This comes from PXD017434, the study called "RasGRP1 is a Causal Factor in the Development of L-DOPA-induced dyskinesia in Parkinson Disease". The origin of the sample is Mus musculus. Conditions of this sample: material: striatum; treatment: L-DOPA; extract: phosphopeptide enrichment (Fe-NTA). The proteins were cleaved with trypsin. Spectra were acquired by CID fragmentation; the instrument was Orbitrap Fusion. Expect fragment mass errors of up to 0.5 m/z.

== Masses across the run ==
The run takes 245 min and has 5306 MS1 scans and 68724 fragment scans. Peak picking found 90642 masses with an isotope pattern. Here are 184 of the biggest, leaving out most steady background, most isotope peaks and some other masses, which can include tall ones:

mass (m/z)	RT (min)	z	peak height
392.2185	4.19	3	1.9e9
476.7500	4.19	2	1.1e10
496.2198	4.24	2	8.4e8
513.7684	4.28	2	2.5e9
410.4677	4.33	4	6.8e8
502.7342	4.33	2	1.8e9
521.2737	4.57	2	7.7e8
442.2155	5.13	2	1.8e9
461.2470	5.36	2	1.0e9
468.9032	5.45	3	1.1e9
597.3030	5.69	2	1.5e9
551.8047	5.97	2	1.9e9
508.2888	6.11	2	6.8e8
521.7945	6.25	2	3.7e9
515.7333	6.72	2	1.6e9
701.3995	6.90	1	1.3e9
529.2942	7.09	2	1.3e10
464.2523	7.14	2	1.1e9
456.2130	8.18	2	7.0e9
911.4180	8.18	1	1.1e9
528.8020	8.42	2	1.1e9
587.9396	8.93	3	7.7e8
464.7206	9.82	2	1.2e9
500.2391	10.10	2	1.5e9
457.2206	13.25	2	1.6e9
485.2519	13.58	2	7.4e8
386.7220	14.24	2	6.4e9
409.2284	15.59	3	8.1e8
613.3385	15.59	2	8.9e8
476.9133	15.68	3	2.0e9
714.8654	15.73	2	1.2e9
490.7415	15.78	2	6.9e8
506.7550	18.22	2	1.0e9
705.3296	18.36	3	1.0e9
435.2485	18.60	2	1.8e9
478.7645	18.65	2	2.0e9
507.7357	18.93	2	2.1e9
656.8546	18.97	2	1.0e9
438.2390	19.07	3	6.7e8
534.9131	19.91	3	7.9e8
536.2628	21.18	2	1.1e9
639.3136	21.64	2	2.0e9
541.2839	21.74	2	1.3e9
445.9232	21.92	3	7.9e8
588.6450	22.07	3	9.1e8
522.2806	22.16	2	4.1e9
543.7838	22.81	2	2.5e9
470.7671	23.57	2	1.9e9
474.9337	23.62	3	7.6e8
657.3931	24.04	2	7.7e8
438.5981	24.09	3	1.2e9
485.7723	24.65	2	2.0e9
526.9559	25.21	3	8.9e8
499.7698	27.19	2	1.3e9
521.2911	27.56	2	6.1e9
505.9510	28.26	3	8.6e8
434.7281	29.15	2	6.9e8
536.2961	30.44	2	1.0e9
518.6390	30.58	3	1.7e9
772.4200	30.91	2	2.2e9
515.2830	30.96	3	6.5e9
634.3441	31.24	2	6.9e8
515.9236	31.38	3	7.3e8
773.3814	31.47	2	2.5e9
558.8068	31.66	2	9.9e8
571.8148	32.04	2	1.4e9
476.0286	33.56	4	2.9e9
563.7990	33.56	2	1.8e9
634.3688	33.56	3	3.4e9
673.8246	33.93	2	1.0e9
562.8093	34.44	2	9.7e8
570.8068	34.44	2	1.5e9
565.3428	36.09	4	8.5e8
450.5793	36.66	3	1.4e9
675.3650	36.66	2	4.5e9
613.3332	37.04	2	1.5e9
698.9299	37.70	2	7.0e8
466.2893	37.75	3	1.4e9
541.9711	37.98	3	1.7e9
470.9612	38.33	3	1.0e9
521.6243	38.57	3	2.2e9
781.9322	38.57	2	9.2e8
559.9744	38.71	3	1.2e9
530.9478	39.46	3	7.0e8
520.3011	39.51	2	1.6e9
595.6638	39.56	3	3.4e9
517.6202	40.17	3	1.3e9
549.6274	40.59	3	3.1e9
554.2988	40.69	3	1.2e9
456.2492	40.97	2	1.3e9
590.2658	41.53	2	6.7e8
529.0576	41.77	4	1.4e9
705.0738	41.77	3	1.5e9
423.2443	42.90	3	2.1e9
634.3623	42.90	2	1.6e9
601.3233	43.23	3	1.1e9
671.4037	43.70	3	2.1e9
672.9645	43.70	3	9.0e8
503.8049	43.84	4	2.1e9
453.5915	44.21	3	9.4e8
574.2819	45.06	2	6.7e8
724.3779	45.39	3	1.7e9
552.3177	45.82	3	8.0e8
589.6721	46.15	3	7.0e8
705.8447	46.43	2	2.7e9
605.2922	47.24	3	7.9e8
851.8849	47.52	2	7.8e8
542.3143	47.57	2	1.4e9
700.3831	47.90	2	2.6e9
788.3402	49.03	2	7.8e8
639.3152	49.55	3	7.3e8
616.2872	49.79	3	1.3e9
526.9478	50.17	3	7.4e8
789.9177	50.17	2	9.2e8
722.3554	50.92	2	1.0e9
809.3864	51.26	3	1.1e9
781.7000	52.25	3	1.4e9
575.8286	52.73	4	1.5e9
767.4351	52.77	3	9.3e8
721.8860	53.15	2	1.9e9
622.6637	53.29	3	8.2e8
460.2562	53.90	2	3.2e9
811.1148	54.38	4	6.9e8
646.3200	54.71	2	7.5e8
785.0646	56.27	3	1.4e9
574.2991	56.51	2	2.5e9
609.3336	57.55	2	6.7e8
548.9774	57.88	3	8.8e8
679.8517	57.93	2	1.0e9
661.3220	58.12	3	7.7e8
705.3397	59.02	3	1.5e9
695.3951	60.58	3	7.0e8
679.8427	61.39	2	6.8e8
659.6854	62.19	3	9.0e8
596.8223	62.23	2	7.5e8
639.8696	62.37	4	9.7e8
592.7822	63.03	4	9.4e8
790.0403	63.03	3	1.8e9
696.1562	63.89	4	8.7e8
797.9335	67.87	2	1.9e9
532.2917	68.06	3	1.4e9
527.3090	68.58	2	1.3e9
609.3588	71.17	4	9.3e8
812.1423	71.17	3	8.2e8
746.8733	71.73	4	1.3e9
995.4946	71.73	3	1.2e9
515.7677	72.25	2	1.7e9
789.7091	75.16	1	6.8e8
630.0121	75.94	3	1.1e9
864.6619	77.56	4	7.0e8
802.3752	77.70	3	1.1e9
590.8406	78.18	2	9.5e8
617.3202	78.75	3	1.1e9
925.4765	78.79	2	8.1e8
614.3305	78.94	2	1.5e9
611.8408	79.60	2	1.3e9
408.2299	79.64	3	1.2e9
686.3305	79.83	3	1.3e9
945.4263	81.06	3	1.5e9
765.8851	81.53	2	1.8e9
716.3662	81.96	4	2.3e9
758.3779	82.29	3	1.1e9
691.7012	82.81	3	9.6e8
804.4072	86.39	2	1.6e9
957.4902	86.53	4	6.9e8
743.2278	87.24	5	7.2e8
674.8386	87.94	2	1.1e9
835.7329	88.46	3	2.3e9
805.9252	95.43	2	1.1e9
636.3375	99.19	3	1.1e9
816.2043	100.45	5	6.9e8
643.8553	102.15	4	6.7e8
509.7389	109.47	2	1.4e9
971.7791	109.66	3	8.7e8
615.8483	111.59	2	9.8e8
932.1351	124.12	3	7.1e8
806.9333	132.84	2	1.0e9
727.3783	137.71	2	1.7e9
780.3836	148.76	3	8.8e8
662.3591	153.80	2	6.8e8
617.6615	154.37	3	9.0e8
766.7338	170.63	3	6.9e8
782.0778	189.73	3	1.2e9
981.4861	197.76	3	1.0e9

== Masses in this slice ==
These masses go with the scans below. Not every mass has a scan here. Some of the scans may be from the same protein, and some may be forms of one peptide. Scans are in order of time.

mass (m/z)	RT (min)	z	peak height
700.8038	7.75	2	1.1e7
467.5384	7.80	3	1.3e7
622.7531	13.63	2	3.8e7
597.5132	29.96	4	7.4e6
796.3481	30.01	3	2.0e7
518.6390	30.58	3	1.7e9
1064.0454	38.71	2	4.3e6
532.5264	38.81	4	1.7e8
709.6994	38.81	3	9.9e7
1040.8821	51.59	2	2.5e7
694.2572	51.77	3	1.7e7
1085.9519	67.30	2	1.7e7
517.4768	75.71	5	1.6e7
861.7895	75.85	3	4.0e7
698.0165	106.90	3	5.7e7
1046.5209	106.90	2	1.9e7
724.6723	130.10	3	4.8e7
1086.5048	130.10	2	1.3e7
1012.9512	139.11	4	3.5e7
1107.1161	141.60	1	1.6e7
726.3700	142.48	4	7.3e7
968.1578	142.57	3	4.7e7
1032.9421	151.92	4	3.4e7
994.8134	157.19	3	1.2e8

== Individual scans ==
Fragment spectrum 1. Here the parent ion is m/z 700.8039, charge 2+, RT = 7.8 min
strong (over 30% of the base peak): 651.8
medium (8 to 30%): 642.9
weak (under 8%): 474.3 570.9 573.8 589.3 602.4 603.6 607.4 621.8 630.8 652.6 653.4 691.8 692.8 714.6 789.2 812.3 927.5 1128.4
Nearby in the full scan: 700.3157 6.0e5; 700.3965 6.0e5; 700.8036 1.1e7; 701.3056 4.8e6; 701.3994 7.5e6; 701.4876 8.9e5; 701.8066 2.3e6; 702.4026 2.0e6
Match: [+229.1629]-EDDAES[+79.9663]GGRR - high, 99%
Labelled peaks:
precursor-H3PO4(2+) 651.8
b3 589.3
precursor-H2O(2+) 691.8
b2 474.3
y7-H3PO4 714.6
b9-H3PO4 1128.4

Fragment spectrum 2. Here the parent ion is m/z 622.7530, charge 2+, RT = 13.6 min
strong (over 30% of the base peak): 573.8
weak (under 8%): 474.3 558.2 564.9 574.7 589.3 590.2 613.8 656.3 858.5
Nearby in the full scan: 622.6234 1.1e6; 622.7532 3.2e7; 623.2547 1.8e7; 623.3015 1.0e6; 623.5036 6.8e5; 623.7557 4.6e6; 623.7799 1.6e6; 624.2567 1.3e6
Match: [+229.1629]-EDDAES[+79.9663]GGR - fairly high, 90%
Labelled peaks:
precursor-H3PO4(2+) 573.8
b3 589.3
y6-H3PO4 558.2
b6-H3PO4 858.5

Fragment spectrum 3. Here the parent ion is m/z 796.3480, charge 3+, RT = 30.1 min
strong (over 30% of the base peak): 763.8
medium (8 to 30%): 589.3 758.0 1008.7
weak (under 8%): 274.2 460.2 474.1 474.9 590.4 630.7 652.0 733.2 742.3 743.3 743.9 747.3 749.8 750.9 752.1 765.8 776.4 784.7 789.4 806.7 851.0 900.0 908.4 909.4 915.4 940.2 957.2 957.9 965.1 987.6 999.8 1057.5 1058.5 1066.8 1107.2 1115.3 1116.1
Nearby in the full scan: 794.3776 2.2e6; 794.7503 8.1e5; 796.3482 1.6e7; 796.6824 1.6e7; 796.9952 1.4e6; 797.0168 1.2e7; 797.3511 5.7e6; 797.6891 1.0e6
Match: [+229.1629]-EDDAESGGRRS[+79.9663]EAEEGEVR - fairly high, 90% or [+229.1629]-EDDAES[+79.9663]GGRRSEAEEGEVR - very low, 10%
Labelled peaks for the first candidate:
precursor-H3PO4(3+) 763.8
y5 or b3 589.3
b17-H3PO4(2+) 1008.7
b17(2+) 1057.5
y2 274.2
y13-H2O(2+) 747.3
b10(2+) 652.0

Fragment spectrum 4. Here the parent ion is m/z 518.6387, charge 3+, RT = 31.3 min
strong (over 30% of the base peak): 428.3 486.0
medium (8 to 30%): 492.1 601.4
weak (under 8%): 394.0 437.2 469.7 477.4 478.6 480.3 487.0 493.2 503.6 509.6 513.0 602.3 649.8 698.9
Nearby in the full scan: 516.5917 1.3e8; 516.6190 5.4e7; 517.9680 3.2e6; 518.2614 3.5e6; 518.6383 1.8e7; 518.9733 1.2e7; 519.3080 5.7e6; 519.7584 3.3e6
Match: [+229.1629]-AQK[+229.1629]S[+79.9663]PQK[+229.1629] - medium, 80% or other - very low, 20%
Labelled peaks:
precursor-H3PO4(3+) 486.0
b4-H3PO4(2+) 428.3
y3 601.4
y3 M+1 602.3

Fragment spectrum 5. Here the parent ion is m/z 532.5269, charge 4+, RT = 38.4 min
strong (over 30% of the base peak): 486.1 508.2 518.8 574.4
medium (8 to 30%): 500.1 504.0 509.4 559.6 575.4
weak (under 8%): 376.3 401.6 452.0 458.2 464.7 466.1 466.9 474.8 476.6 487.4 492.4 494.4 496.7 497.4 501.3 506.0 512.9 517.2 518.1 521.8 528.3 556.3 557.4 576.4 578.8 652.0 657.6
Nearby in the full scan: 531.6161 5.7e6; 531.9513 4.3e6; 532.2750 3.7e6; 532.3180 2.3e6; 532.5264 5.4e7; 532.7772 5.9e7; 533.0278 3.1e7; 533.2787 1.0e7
Match: [+229.1629]-RSEAEEGEVRT[+79.9663]PTK[+229.1629] - fairly high, 90% or [+229.1629]-RSEAEEGEVRTPT[+79.9663]K[+229.1629] - very low, 5%
Labelled peaks for the first candidate:
b11(3+) 518.8
precursor-H3PO4(4+) 508.2
y3 574.4
b8(2+) 559.6
y3 M+1 575.4
y11(3+) 509.4
y3-H2O 556.3
y1 376.3

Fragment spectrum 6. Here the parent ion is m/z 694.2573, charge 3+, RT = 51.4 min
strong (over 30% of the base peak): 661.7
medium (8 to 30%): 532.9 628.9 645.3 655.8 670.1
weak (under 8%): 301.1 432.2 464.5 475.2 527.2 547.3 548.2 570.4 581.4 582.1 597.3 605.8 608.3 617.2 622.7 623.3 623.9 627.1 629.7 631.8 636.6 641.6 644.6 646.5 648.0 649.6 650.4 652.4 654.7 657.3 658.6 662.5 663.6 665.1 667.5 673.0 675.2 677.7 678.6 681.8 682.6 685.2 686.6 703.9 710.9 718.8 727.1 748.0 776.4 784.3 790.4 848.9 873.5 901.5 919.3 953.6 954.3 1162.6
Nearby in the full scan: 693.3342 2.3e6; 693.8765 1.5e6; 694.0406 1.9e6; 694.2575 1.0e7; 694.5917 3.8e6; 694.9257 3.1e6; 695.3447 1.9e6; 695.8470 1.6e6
Match: [+229.1629]-APES[+79.9663]DT[+79.9663]GDEDQDQER - high, 99%
Labelled peaks:
precursor-H3PO4(3+) 661.7
y11-H3PO4(2+) 645.3
b8-H3PO4(2+) 532.9
y6 790.4
y5 675.2
y4 547.3
b9-H3PO4(2+) 597.3
b11-H3PO4(2+) 718.8
y7 919.3
y3 432.2
b1 301.1
b8 1162.6
b10(2+) 703.9
y11-H2O(2+) 685.2
y4 M+1 548.2

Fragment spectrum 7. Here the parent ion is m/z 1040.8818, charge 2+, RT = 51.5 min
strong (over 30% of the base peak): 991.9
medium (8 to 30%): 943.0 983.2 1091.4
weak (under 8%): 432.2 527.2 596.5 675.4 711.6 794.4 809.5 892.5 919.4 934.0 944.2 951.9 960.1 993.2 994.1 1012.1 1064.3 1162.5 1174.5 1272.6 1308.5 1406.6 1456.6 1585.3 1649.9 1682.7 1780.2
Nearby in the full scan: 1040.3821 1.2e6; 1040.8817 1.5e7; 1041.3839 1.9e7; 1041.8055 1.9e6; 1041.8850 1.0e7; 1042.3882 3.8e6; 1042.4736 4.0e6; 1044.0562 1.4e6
Same neutral mass as scan 6, in a different charge state and at about the same time. Recurring here: that scan's b8, y3, y5 and y7.
Match: [+229.1629]-APES[+79.9663]DT[+79.9663]GDEDQDQER - high, 99%
Labelled peaks:
precursor-H3PO4(2+) 991.9
y9 1091.4
y7 919.4
b8 1162.5
y5 675.4
b10-H3PO4 1308.5
b6-H3PO4 892.5
b5 809.5
b8-H3PO4 1064.3
y10-H3PO4 1174.5
y10 1272.6
y14-H3PO4 1682.7
b10 1406.6
y3 432.2
y12-H3PO4 1456.6
b4-H3PO4 596.5

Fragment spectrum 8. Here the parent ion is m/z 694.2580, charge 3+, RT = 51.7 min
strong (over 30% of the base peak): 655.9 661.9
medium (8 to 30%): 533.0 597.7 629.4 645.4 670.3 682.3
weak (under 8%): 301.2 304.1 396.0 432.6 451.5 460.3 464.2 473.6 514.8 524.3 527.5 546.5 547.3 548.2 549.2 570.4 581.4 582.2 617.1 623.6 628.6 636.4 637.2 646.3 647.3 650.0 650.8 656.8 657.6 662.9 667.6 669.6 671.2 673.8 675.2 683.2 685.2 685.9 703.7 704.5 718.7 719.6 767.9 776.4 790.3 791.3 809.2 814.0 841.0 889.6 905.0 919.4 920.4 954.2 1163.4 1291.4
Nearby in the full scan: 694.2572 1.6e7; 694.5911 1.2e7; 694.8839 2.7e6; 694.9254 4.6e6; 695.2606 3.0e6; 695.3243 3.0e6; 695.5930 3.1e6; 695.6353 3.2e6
Same precursor as scan 6 and at about the same time. Shared peaks include scan 6's b10(2+), y4, y5, y6 and y7.
Match: [+229.1629]-APES[+79.9663]DT[+79.9663]GDEDQDQER - high, 99%
Labelled peaks:
precursor-H3PO4(3+) 661.9
b8-H3PO4(2+) 533.0
b9-H3PO4(2+) 597.7
y11-H3PO4(2+) 645.4
y5 675.2
y4 547.3
y6 790.3
b11-H3PO4(2+) 718.7
y7(2+) 460.3
y7 919.4
b14-H3PO4(2+) 905.0
b10(2+) 703.7
y4 M+1 548.2
b3 527.5
y2 304.1

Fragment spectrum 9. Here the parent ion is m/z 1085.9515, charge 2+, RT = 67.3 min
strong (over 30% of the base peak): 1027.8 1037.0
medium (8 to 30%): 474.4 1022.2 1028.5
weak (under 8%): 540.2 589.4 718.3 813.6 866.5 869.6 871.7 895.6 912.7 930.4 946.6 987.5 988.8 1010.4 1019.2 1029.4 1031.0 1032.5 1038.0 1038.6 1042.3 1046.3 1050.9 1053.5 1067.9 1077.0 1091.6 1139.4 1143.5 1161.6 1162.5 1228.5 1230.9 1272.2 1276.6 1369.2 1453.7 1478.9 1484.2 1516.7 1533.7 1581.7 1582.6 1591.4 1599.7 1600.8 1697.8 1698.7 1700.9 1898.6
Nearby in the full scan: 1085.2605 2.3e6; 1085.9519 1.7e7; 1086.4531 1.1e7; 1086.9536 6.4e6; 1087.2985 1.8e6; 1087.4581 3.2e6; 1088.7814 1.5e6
Match: [+229.1629]-GPSS[+79.9663]QEDESGGLEDSPDR - medium, 70% or [+229.1629]-GPS[+79.9663]SQEDESGGLEDSPDR - very low, 30%
Labelled peaks for the first candidate:
precursor-H3PO4(2+) 1037.0
y4 474.4
b14-H3PO4 1599.7
b14 1697.8
y11 1161.6
b7 1010.4
y12 1276.6
y11-H2O 1143.5
y10 1032.5
b4-H3PO4 540.2
b14 M+1 1698.7
y14 1533.7
y11 M+1 1162.5
b14-H3PO4 M+1 1600.8
y6 718.3
y5 589.4
b12 1453.7

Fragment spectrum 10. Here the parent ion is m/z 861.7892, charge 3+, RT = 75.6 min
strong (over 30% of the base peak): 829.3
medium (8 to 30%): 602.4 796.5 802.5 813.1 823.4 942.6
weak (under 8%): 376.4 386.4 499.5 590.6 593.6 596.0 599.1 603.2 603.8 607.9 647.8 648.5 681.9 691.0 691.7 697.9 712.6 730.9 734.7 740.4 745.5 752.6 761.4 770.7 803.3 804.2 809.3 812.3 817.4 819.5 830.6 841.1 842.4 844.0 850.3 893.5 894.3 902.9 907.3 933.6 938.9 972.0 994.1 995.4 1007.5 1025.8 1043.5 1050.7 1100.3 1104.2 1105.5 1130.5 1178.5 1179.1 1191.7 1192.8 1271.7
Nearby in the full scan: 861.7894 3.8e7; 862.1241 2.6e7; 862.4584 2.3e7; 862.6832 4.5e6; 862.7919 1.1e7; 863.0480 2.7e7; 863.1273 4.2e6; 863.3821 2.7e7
Match: [+229.1629]-RLPSSPAS[+79.9663]PSPK[+229.1629]GT[+79.9663]PEK[+229.1629] - very low, 30% or [+229.1629]-RLPSSPASPS[+79.9663]PK[+229.1629]GT[+79.9663]PEK[+229.1629] - very low, 25% or [+229.1629]-RLPSSPAS[+79.9663]PS[+79.9663]PK[+229.1629]GTPEK[+229.1629] - very low, 15% or [+229.1629]-RLPSS[+79.9663]PASPSPK[+229.1629]GT[+79.9663]PEK[+229.1629] - very low, 15% or other - very low, 15%
Labelled peaks for the first candidate:
precursor-H3PO4(3+) 829.3
b14-H3PO4(2+) or y13-NH3(2+) 942.6
y3 602.4
y7-H3PO4(2+) 599.1
y7(2+) 647.8
b10-H3PO4 1191.7
b8-H3PO4 1007.5
b2 499.5
b10-H3PO4 M+1 1192.8

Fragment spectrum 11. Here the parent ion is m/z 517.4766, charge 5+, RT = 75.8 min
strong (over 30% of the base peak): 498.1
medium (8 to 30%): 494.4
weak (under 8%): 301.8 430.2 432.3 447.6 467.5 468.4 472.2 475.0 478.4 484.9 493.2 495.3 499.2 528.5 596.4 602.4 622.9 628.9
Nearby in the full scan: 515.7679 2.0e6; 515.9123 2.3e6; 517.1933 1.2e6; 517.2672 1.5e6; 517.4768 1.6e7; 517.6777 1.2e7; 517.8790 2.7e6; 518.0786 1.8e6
Match: [+229.1629]-RLPSS[+79.9663]PASPS[+79.9663]PK[+229.1629]GTPEK[+229.1629] - very low, 15% or [+229.1629]-RLPSSPAS[+79.9663]PS[+79.9663]PK[+229.1629]GTPEK[+229.1629] - very low, 15% or [+229.1629]-RLPSS[+79.9663]PASPSPK[+229.1629]GT[+79.9663]PEK[+229.1629] - very low, 10% or [+229.1629]-RLPSS[+79.9663]PAS[+79.9663]PSPK[+229.1629]GTPEK[+229.1629] - very low, 10% or other - low, 50%
Labelled peaks for the first candidate:
precursor-H3PO4(5+) 498.1
y3(2+) 301.8

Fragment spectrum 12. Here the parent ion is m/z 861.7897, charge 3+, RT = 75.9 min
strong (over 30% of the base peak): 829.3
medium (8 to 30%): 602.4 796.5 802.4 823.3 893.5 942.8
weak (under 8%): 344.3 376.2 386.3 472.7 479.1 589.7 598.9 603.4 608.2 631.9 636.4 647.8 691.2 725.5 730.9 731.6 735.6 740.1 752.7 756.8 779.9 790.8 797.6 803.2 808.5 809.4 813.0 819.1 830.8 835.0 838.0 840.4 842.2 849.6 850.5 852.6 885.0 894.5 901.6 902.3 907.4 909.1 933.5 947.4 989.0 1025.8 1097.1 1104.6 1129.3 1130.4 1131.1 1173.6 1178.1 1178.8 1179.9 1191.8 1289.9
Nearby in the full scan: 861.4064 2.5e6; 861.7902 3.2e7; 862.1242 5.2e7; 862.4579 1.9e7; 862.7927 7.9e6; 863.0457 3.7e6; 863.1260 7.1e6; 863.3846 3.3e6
Match: [+229.1629]-RLPSSPASPS[+79.9663]PK[+229.1629]GT[+79.9663]PEK[+229.1629] - fairly high, 90%
Labelled peaks:
precursor-H3PO4(3+) 829.3
y10(2+) or y5-NH3 823.3
b14-H3PO4(2+) 942.8
y3 602.4
y7-H3PO4(2+) 598.9
y3 M+1 603.4
b10-H3PO4 1191.8
b6-H2O 849.6
b8 1025.8
b1 386.3
y9(2+) 779.9
b10 1289.9
b6-H2O M+1 850.5

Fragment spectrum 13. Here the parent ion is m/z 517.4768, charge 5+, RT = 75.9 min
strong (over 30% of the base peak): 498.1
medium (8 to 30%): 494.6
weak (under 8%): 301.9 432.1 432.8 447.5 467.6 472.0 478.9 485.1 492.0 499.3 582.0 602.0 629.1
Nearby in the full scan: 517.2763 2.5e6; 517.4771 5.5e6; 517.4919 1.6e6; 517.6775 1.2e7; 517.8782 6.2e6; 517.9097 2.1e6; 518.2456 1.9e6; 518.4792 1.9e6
Match: [+229.1629]-RLPSS[+79.9663]PASPS[+79.9663]PK[+229.1629]GTPEK[+229.1629] - very low, 10% or [+229.1629]-RLPSSPAS[+79.9663]PS[+79.9663]PK[+229.1629]GTPEK[+229.1629] - very low, 10% or [+229.1629]-RLPSS[+79.9663]PAS[+79.9663]PSPK[+229.1629]GTPEK[+229.1629] - very low, 10% or [+229.1629]-RLPSS[+79.9663]PASPSPK[+229.1629]GT[+79.9663]PEK[+229.1629] - very low, 5% or other - medium, 65%
Labelled peaks for the first candidate:
precursor-H3PO4(5+) 498.1
y3(2+) 301.9

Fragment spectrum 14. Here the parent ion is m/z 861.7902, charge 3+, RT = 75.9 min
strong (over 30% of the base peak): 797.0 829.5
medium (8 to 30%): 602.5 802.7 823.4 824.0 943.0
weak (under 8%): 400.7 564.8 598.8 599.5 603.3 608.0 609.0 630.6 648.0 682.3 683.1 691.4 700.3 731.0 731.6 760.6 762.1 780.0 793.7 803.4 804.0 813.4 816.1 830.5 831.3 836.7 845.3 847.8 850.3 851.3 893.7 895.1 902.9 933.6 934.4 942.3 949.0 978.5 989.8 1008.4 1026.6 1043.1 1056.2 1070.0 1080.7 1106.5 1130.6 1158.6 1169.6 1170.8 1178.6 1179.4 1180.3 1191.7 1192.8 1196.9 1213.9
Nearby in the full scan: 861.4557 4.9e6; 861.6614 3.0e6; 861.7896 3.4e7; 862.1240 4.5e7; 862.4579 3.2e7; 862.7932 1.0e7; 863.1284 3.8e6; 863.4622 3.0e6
Match: [+229.1629]-RLPSSPASPS[+79.9663]PK[+229.1629]GT[+79.9663]PEK[+229.1629] - fairly high, 95%
Labelled peaks:
precursor-H3PO4(3+) 829.5
y3 602.5
b10-H3PO4 1191.7
y9(2+) 780.0
b10-H3PO4 M+1 1192.8

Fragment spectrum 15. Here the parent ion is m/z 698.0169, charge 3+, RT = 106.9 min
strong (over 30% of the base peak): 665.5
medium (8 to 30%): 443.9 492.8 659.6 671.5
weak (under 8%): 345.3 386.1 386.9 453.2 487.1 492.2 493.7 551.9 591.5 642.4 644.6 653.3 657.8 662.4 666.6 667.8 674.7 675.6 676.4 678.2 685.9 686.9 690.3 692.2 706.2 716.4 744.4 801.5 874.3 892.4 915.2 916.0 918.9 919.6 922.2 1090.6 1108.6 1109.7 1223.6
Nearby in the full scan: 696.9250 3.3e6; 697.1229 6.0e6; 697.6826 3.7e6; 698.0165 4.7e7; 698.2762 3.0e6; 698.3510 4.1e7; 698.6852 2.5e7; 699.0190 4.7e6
Match: [+229.1629]-DK[+229.1629]S[+79.9663]DSETEGLVFAR - high, 99%
Labelled peaks:
precursor-H3PO4(3+) 665.5
b4-H3PO4(2+) 443.9
b4(2+) 492.8
y10 1108.6
precursor-H2O(3+) 692.2
b3-H3PO4(2+) 386.1
y10 M+1 1109.7

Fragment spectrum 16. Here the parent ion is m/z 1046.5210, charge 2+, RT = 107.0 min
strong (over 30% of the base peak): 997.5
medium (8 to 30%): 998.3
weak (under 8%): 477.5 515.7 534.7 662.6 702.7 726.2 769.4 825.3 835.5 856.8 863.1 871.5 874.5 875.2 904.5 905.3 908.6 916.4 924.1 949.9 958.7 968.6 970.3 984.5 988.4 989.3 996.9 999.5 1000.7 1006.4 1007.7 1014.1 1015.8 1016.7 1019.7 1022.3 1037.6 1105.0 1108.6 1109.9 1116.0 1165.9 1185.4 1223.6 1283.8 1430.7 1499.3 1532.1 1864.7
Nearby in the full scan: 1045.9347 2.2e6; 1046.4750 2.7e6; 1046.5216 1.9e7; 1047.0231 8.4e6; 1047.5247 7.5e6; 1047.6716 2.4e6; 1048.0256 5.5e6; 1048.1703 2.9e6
Match: [+229.1629]-DK[+229.1629]S[+79.9663]DSETEGLVFAR - fairly high, 85% or other - very low, 15%
Labelled peaks:
precursor-H3PO4(2+) 997.5
precursor-H2O(2+) 1037.6
y10 1108.6
b12(2+) 924.1

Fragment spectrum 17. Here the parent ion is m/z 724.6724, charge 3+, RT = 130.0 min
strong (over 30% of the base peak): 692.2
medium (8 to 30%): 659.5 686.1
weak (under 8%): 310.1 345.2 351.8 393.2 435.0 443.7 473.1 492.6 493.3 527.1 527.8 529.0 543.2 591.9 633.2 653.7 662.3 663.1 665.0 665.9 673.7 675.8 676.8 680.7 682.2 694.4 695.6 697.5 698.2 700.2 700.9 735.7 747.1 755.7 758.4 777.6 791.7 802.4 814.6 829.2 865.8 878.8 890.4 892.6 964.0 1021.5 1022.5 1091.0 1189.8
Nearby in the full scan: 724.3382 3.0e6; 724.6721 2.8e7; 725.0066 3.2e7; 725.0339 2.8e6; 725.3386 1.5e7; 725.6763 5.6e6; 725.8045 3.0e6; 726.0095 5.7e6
Match: [+229.1629]-DK[+229.1629]S[+79.9663]DS[+79.9663]ETEGLVFAR - high, 98%
Labelled peaks:
precursor-H3PO4(3+) 692.2
y4 492.6
b4-H3PO4(2+) 443.7
y8 892.6
b6-H3PO4(2+) 591.9
y7 791.7

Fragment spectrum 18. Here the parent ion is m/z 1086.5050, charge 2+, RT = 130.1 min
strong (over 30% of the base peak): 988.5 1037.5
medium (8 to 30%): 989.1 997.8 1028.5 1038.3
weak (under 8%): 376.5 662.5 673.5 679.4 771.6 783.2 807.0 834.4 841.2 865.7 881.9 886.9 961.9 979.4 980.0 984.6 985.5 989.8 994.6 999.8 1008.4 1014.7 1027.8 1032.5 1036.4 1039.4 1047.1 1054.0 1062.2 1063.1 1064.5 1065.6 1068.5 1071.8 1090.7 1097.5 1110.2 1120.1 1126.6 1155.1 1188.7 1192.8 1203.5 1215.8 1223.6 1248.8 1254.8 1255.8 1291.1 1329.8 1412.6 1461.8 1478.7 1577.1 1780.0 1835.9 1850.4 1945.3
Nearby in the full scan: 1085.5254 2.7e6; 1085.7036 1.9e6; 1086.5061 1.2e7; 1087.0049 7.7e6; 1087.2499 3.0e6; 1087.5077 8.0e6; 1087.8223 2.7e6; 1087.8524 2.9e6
Match: [+229.1629]-DK[+229.1629]S[+79.9663]DSET[+79.9663]EGLVFAR - low, 55% or [+229.1629]-DK[+229.1629]S[+79.9663]DS[+79.9663]ETEGLVFAR - low, 45%
Labelled peaks for the first candidate:
precursor-H3PO4(2+) 1037.5
b4 984.6
b8-H3PO4 1412.6
y10 1188.7
y10-H3PO4 1090.7
b11 1780.0
b3-H3PO4 771.6
y6 662.5

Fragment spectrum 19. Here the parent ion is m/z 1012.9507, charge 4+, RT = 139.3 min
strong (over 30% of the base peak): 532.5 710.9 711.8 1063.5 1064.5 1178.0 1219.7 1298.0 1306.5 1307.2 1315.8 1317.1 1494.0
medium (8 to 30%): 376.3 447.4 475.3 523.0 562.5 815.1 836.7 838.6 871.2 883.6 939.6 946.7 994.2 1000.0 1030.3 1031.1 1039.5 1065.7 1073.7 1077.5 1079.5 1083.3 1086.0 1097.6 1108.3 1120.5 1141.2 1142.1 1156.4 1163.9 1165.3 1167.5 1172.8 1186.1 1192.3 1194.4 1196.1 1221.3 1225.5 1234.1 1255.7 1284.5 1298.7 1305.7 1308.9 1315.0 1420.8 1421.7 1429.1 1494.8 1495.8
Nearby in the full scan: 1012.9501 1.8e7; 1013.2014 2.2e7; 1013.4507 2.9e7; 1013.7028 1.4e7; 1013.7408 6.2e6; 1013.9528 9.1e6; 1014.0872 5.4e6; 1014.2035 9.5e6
Match: [+229.1629]-GPSSQEDES[+79.9663]GGLEDSPDRGAC[+57.0215]STPEMPQFESVK[+229.1629] - very low, 25% or [+229.1629]-GPSSQEDESGGLEDS[+79.9663]PDRGAC[+57.0215]STPEMPQFESVK[+229.1629] - very low, 25% or [+229.1629]-GPSS[+79.9663]QEDESGGLEDSPDRGAC[+57.0215]STPEMPQFESVK[+229.1629] - very low, 15% or [+229.1629]-GPS[+79.9663]SQEDESGGLEDSPDRGAC[+57.0215]STPEMPQFESVK[+229.1629] - very low, 15% or other - very low, 20%
Labelled peaks for the first candidate:
b26(2+) 1494.0
y10(2+) 710.9
y7(2+) 532.5
y7 1063.5
b24-H3PO4(2+) or b23(2+) 1315.0
y3 562.5
b20(2+) 1141.2
b21(2+) 1221.3
y1 376.3
y5 838.6
y8 1194.4
y20(2+) 1234.1
y9-H2O 1305.7
y2 475.3
y21(2+) 1298.7
y10 1420.8

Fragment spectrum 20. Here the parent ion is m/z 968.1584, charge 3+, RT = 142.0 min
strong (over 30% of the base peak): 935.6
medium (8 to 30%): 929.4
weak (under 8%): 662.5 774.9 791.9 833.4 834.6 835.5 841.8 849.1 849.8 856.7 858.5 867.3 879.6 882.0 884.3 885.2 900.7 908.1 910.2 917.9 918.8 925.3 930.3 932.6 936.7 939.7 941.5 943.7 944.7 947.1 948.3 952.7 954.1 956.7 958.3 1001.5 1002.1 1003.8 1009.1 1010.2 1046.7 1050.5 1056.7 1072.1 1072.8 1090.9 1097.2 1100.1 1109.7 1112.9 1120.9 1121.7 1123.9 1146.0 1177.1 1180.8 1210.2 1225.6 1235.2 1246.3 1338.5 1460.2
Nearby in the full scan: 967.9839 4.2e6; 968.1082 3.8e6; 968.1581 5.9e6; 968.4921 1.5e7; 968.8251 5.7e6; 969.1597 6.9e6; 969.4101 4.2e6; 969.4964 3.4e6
Match: [+229.1629]-SLPELDRDK[+229.1629]S[+79.9663]DSETEGLVFAR - low, 55% or [+229.1629]-SLPELDRDK[+229.1629]SDS[+79.9663]ETEGLVFAR - very low, 30% or other - very low, 15%
Labelled peaks for the first candidate:
precursor-H3PO4(3+) 935.6
b6 884.3
y15(2+) 1010.2
b14(2+) 1056.7
b10-H3PO4(2+) 791.9
b15-H3PO4(2+) 1072.1
b12(2+) 941.5
b6 M+1 885.2

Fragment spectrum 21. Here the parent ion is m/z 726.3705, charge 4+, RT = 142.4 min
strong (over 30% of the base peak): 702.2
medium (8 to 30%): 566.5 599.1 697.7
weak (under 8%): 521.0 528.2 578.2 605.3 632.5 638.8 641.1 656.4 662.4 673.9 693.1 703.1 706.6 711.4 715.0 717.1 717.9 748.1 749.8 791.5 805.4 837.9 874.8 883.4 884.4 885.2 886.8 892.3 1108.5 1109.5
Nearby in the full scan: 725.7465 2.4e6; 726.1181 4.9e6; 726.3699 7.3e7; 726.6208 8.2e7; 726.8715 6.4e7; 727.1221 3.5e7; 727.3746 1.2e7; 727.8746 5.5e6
Match: [+229.1629]-SLPELDRDK[+229.1629]S[+79.9663]DSETEGLVFAR - medium, 65% or [+229.1629]-SLPELDRDK[+229.1629]SDS[+79.9663]ETEGLVFAR - very low, 25% or [+229.1629]-SLPELDRDK[+229.1629]SDSET[+79.9663]EGLVFAR - very low, 5%
Labelled peaks for the first candidate:
precursor-H3PO4(4+) 702.2
b11-H3PO4(3+) 566.5
b11(3+) 599.1
b10-H3PO4(3+) 528.2
y10 1108.5
y10 M+1 1109.5
b4 656.4
y15(3+) 673.9

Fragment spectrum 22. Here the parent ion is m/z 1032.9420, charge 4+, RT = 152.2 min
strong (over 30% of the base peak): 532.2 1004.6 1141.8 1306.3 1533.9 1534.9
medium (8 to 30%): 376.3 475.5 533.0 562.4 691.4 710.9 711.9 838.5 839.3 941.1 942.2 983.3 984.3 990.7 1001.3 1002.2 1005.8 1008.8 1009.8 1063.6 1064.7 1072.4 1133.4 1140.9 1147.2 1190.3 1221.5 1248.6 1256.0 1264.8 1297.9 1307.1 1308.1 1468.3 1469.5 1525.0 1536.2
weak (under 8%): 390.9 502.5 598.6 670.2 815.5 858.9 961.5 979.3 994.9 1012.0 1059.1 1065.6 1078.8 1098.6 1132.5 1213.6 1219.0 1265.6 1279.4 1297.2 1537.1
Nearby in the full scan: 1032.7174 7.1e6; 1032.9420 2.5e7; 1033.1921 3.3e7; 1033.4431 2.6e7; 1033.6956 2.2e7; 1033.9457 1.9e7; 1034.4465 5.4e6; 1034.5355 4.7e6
Match: [+229.1629]-GPSSQEDESGGLEDS[+79.9663]PDRGAC[+57.0215]ST[+79.9663]PEMPQFESVK[+229.1629] - low, 40% or [+229.1629]-GPSSQEDESGGLEDS[+79.9663]PDRGAC[+57.0215]S[+79.9663]TPEMPQFESVK[+229.1629] - very low, 15% or [+229.1629]-GPSSQEDES[+79.9663]GGLEDSPDRGAC[+57.0215]ST[+79.9663]PEMPQFESVK[+229.1629] - very low, 10% or [+229.1629]-GPSSQEDES[+79.9663]GGLEDS[+79.9663]PDRGAC[+57.0215]STPEMPQFESVK[+229.1629] - very low, 5% or other - very low, 30%
Labelled peaks for the first candidate:
b26(2+) 1533.9
b23-H3PO4(2+) 1306.3
y7(2+) 532.2
y7 1063.6
y1 376.3
b25(2+) 1468.3
precursor-H3PO4(4+) 1008.8
b26-NH3(2+) or b26-H2O(2+) 1525.0
y5 838.5
y16(3+) 711.9
y10(2+) 710.9
y4 691.4
y3 562.4
b22(2+) 1264.8
y2 475.5
b20(2+) 1140.9
b6 815.5

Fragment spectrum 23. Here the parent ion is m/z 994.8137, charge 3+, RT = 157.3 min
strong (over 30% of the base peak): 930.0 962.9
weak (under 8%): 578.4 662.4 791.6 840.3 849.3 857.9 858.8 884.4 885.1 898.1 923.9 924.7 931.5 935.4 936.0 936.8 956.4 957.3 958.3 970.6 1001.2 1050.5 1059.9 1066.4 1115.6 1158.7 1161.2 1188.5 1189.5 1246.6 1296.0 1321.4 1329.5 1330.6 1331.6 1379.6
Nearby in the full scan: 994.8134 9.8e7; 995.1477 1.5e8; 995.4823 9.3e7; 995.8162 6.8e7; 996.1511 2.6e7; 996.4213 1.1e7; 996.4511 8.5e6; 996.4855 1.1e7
Match: [+229.1629]-SLPELDRDK[+229.1629]S[+79.9663]DSET[+79.9663]EGLVFAR - low, 40% or [+229.1629]-SLPELDRDK[+229.1629]S[+79.9663]DS[+79.9663]ETEGLVFAR - very low, 30% or other - very low, 30%
Labelled peaks for the first candidate:
b11(2+) 898.1
b11-H3PO4(2+) 849.3

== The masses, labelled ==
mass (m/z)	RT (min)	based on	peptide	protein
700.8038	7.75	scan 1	[+229.1629]-EDDAES[+79.9663]GGRR	Epb41l1
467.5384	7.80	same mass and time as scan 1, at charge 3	[+229.1629]-EDDAES[+79.9663]GGRR	Epb41l1
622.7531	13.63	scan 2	[+229.1629]-EDDAES[+79.9663]GGR	Epb41l1
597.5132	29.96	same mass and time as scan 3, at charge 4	[+229.1629]-EDDAESGGRRS[+79.9663]EAEEGEVR (site uncertain)	Epb41l1
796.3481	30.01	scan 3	[+229.1629]-EDDAESGGRRS[+79.9663]EAEEGEVR (site uncertain)	Epb41l1
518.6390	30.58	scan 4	[+229.1629]-AQK[+229.1629]S[+79.9663]PQK[+229.1629] (uncertain)	Epb41l1, if the peptide is right
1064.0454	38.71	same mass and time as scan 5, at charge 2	[+229.1629]-RSEAEEGEVRT[+79.9663]PTK[+229.1629] (site uncertain)	Epb41l1
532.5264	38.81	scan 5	[+229.1629]-RSEAEEGEVRT[+79.9663]PTK[+229.1629] (site uncertain)	Epb41l1
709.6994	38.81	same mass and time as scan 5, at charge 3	[+229.1629]-RSEAEEGEVRT[+79.9663]PTK[+229.1629] (site uncertain)	Epb41l1
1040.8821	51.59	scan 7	[+229.1629]-APES[+79.9663]DT[+79.9663]GDEDQDQER	a variant or close relative of Epb41l1
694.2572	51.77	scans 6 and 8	[+229.1629]-APES[+79.9663]DT[+79.9663]GDEDQDQER	a variant or close relative of Epb41l1
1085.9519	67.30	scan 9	[+229.1629]-GPSS[+79.9663]QEDESGGLEDSPDR (site uncertain)	Epb41l1
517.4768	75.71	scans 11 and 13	[+229.1629]-RLPSS[+79.9663]PASPS[+79.9663]PK[+229.1629]GTPEK[+229.1629] (only a guess)	Epb41l1, if the peptide is right
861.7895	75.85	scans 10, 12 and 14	[+229.1629]-RLPSSPASPS[+79.9663]PK[+229.1629]GT[+79.9663]PEK[+229.1629]	Epb41l1
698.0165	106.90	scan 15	[+229.1629]-DK[+229.1629]S[+79.9663]DSETEGLVFAR	a variant or close relative of Epb41l1
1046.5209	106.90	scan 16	[+229.1629]-DK[+229.1629]S[+79.9663]DSETEGLVFAR	a variant or close relative of Epb41l1
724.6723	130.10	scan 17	[+229.1629]-DK[+229.1629]S[+79.9663]DS[+79.9663]ETEGLVFAR	a variant or close relative of Epb41l1
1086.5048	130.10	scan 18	[+229.1629]-DK[+229.1629]S[+79.9663]DSET[+79.9663]EGLVFAR (site uncertain)	a variant or close relative of Epb41l1
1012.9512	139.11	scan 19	[+229.1629]-GPSSQEDES[+79.9663]GGLEDSPDRGAC[+57.0215]STPEMPQFESVK[+229.1629] (only a guess)	Epb41l1, if the peptide is right
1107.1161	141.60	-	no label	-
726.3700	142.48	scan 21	[+229.1629]-SLPELDRDK[+229.1629]S[+79.9663]DSETEGLVFAR (site uncertain)	a variant or close relative of Epb41l1
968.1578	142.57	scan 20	[+229.1629]-SLPELDRDK[+229.1629]S[+79.9663]DSETEGLVFAR (site uncertain)	a variant or close relative of Epb41l1
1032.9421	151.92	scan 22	[+229.1629]-GPSSQEDESGGLEDS[+79.9663]PDRGAC[+57.0215]ST[+79.9663]PEMPQFESVK[+229.1629] (only a guess)	Epb41l1, if the peptide is right
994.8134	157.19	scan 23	[+229.1629]-SLPELDRDK[+229.1629]S[+79.9663]DSET[+79.9663]EGLVFAR (only a guess)	a variant or close relative of Epb41l1, if the peptide is right

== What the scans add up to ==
- Scans 1, 2, 3, 5, 6, 7, 8, 9, 10, 12, 14, 15, 16, 17, 18, 20 and 21: 9 peptides of Band 4.1-like protein 1 (Epb41l1, Q9Z2H5) or of its close relatives. Scans 4, 11, 13, 19, 22 and 23 may belong here too.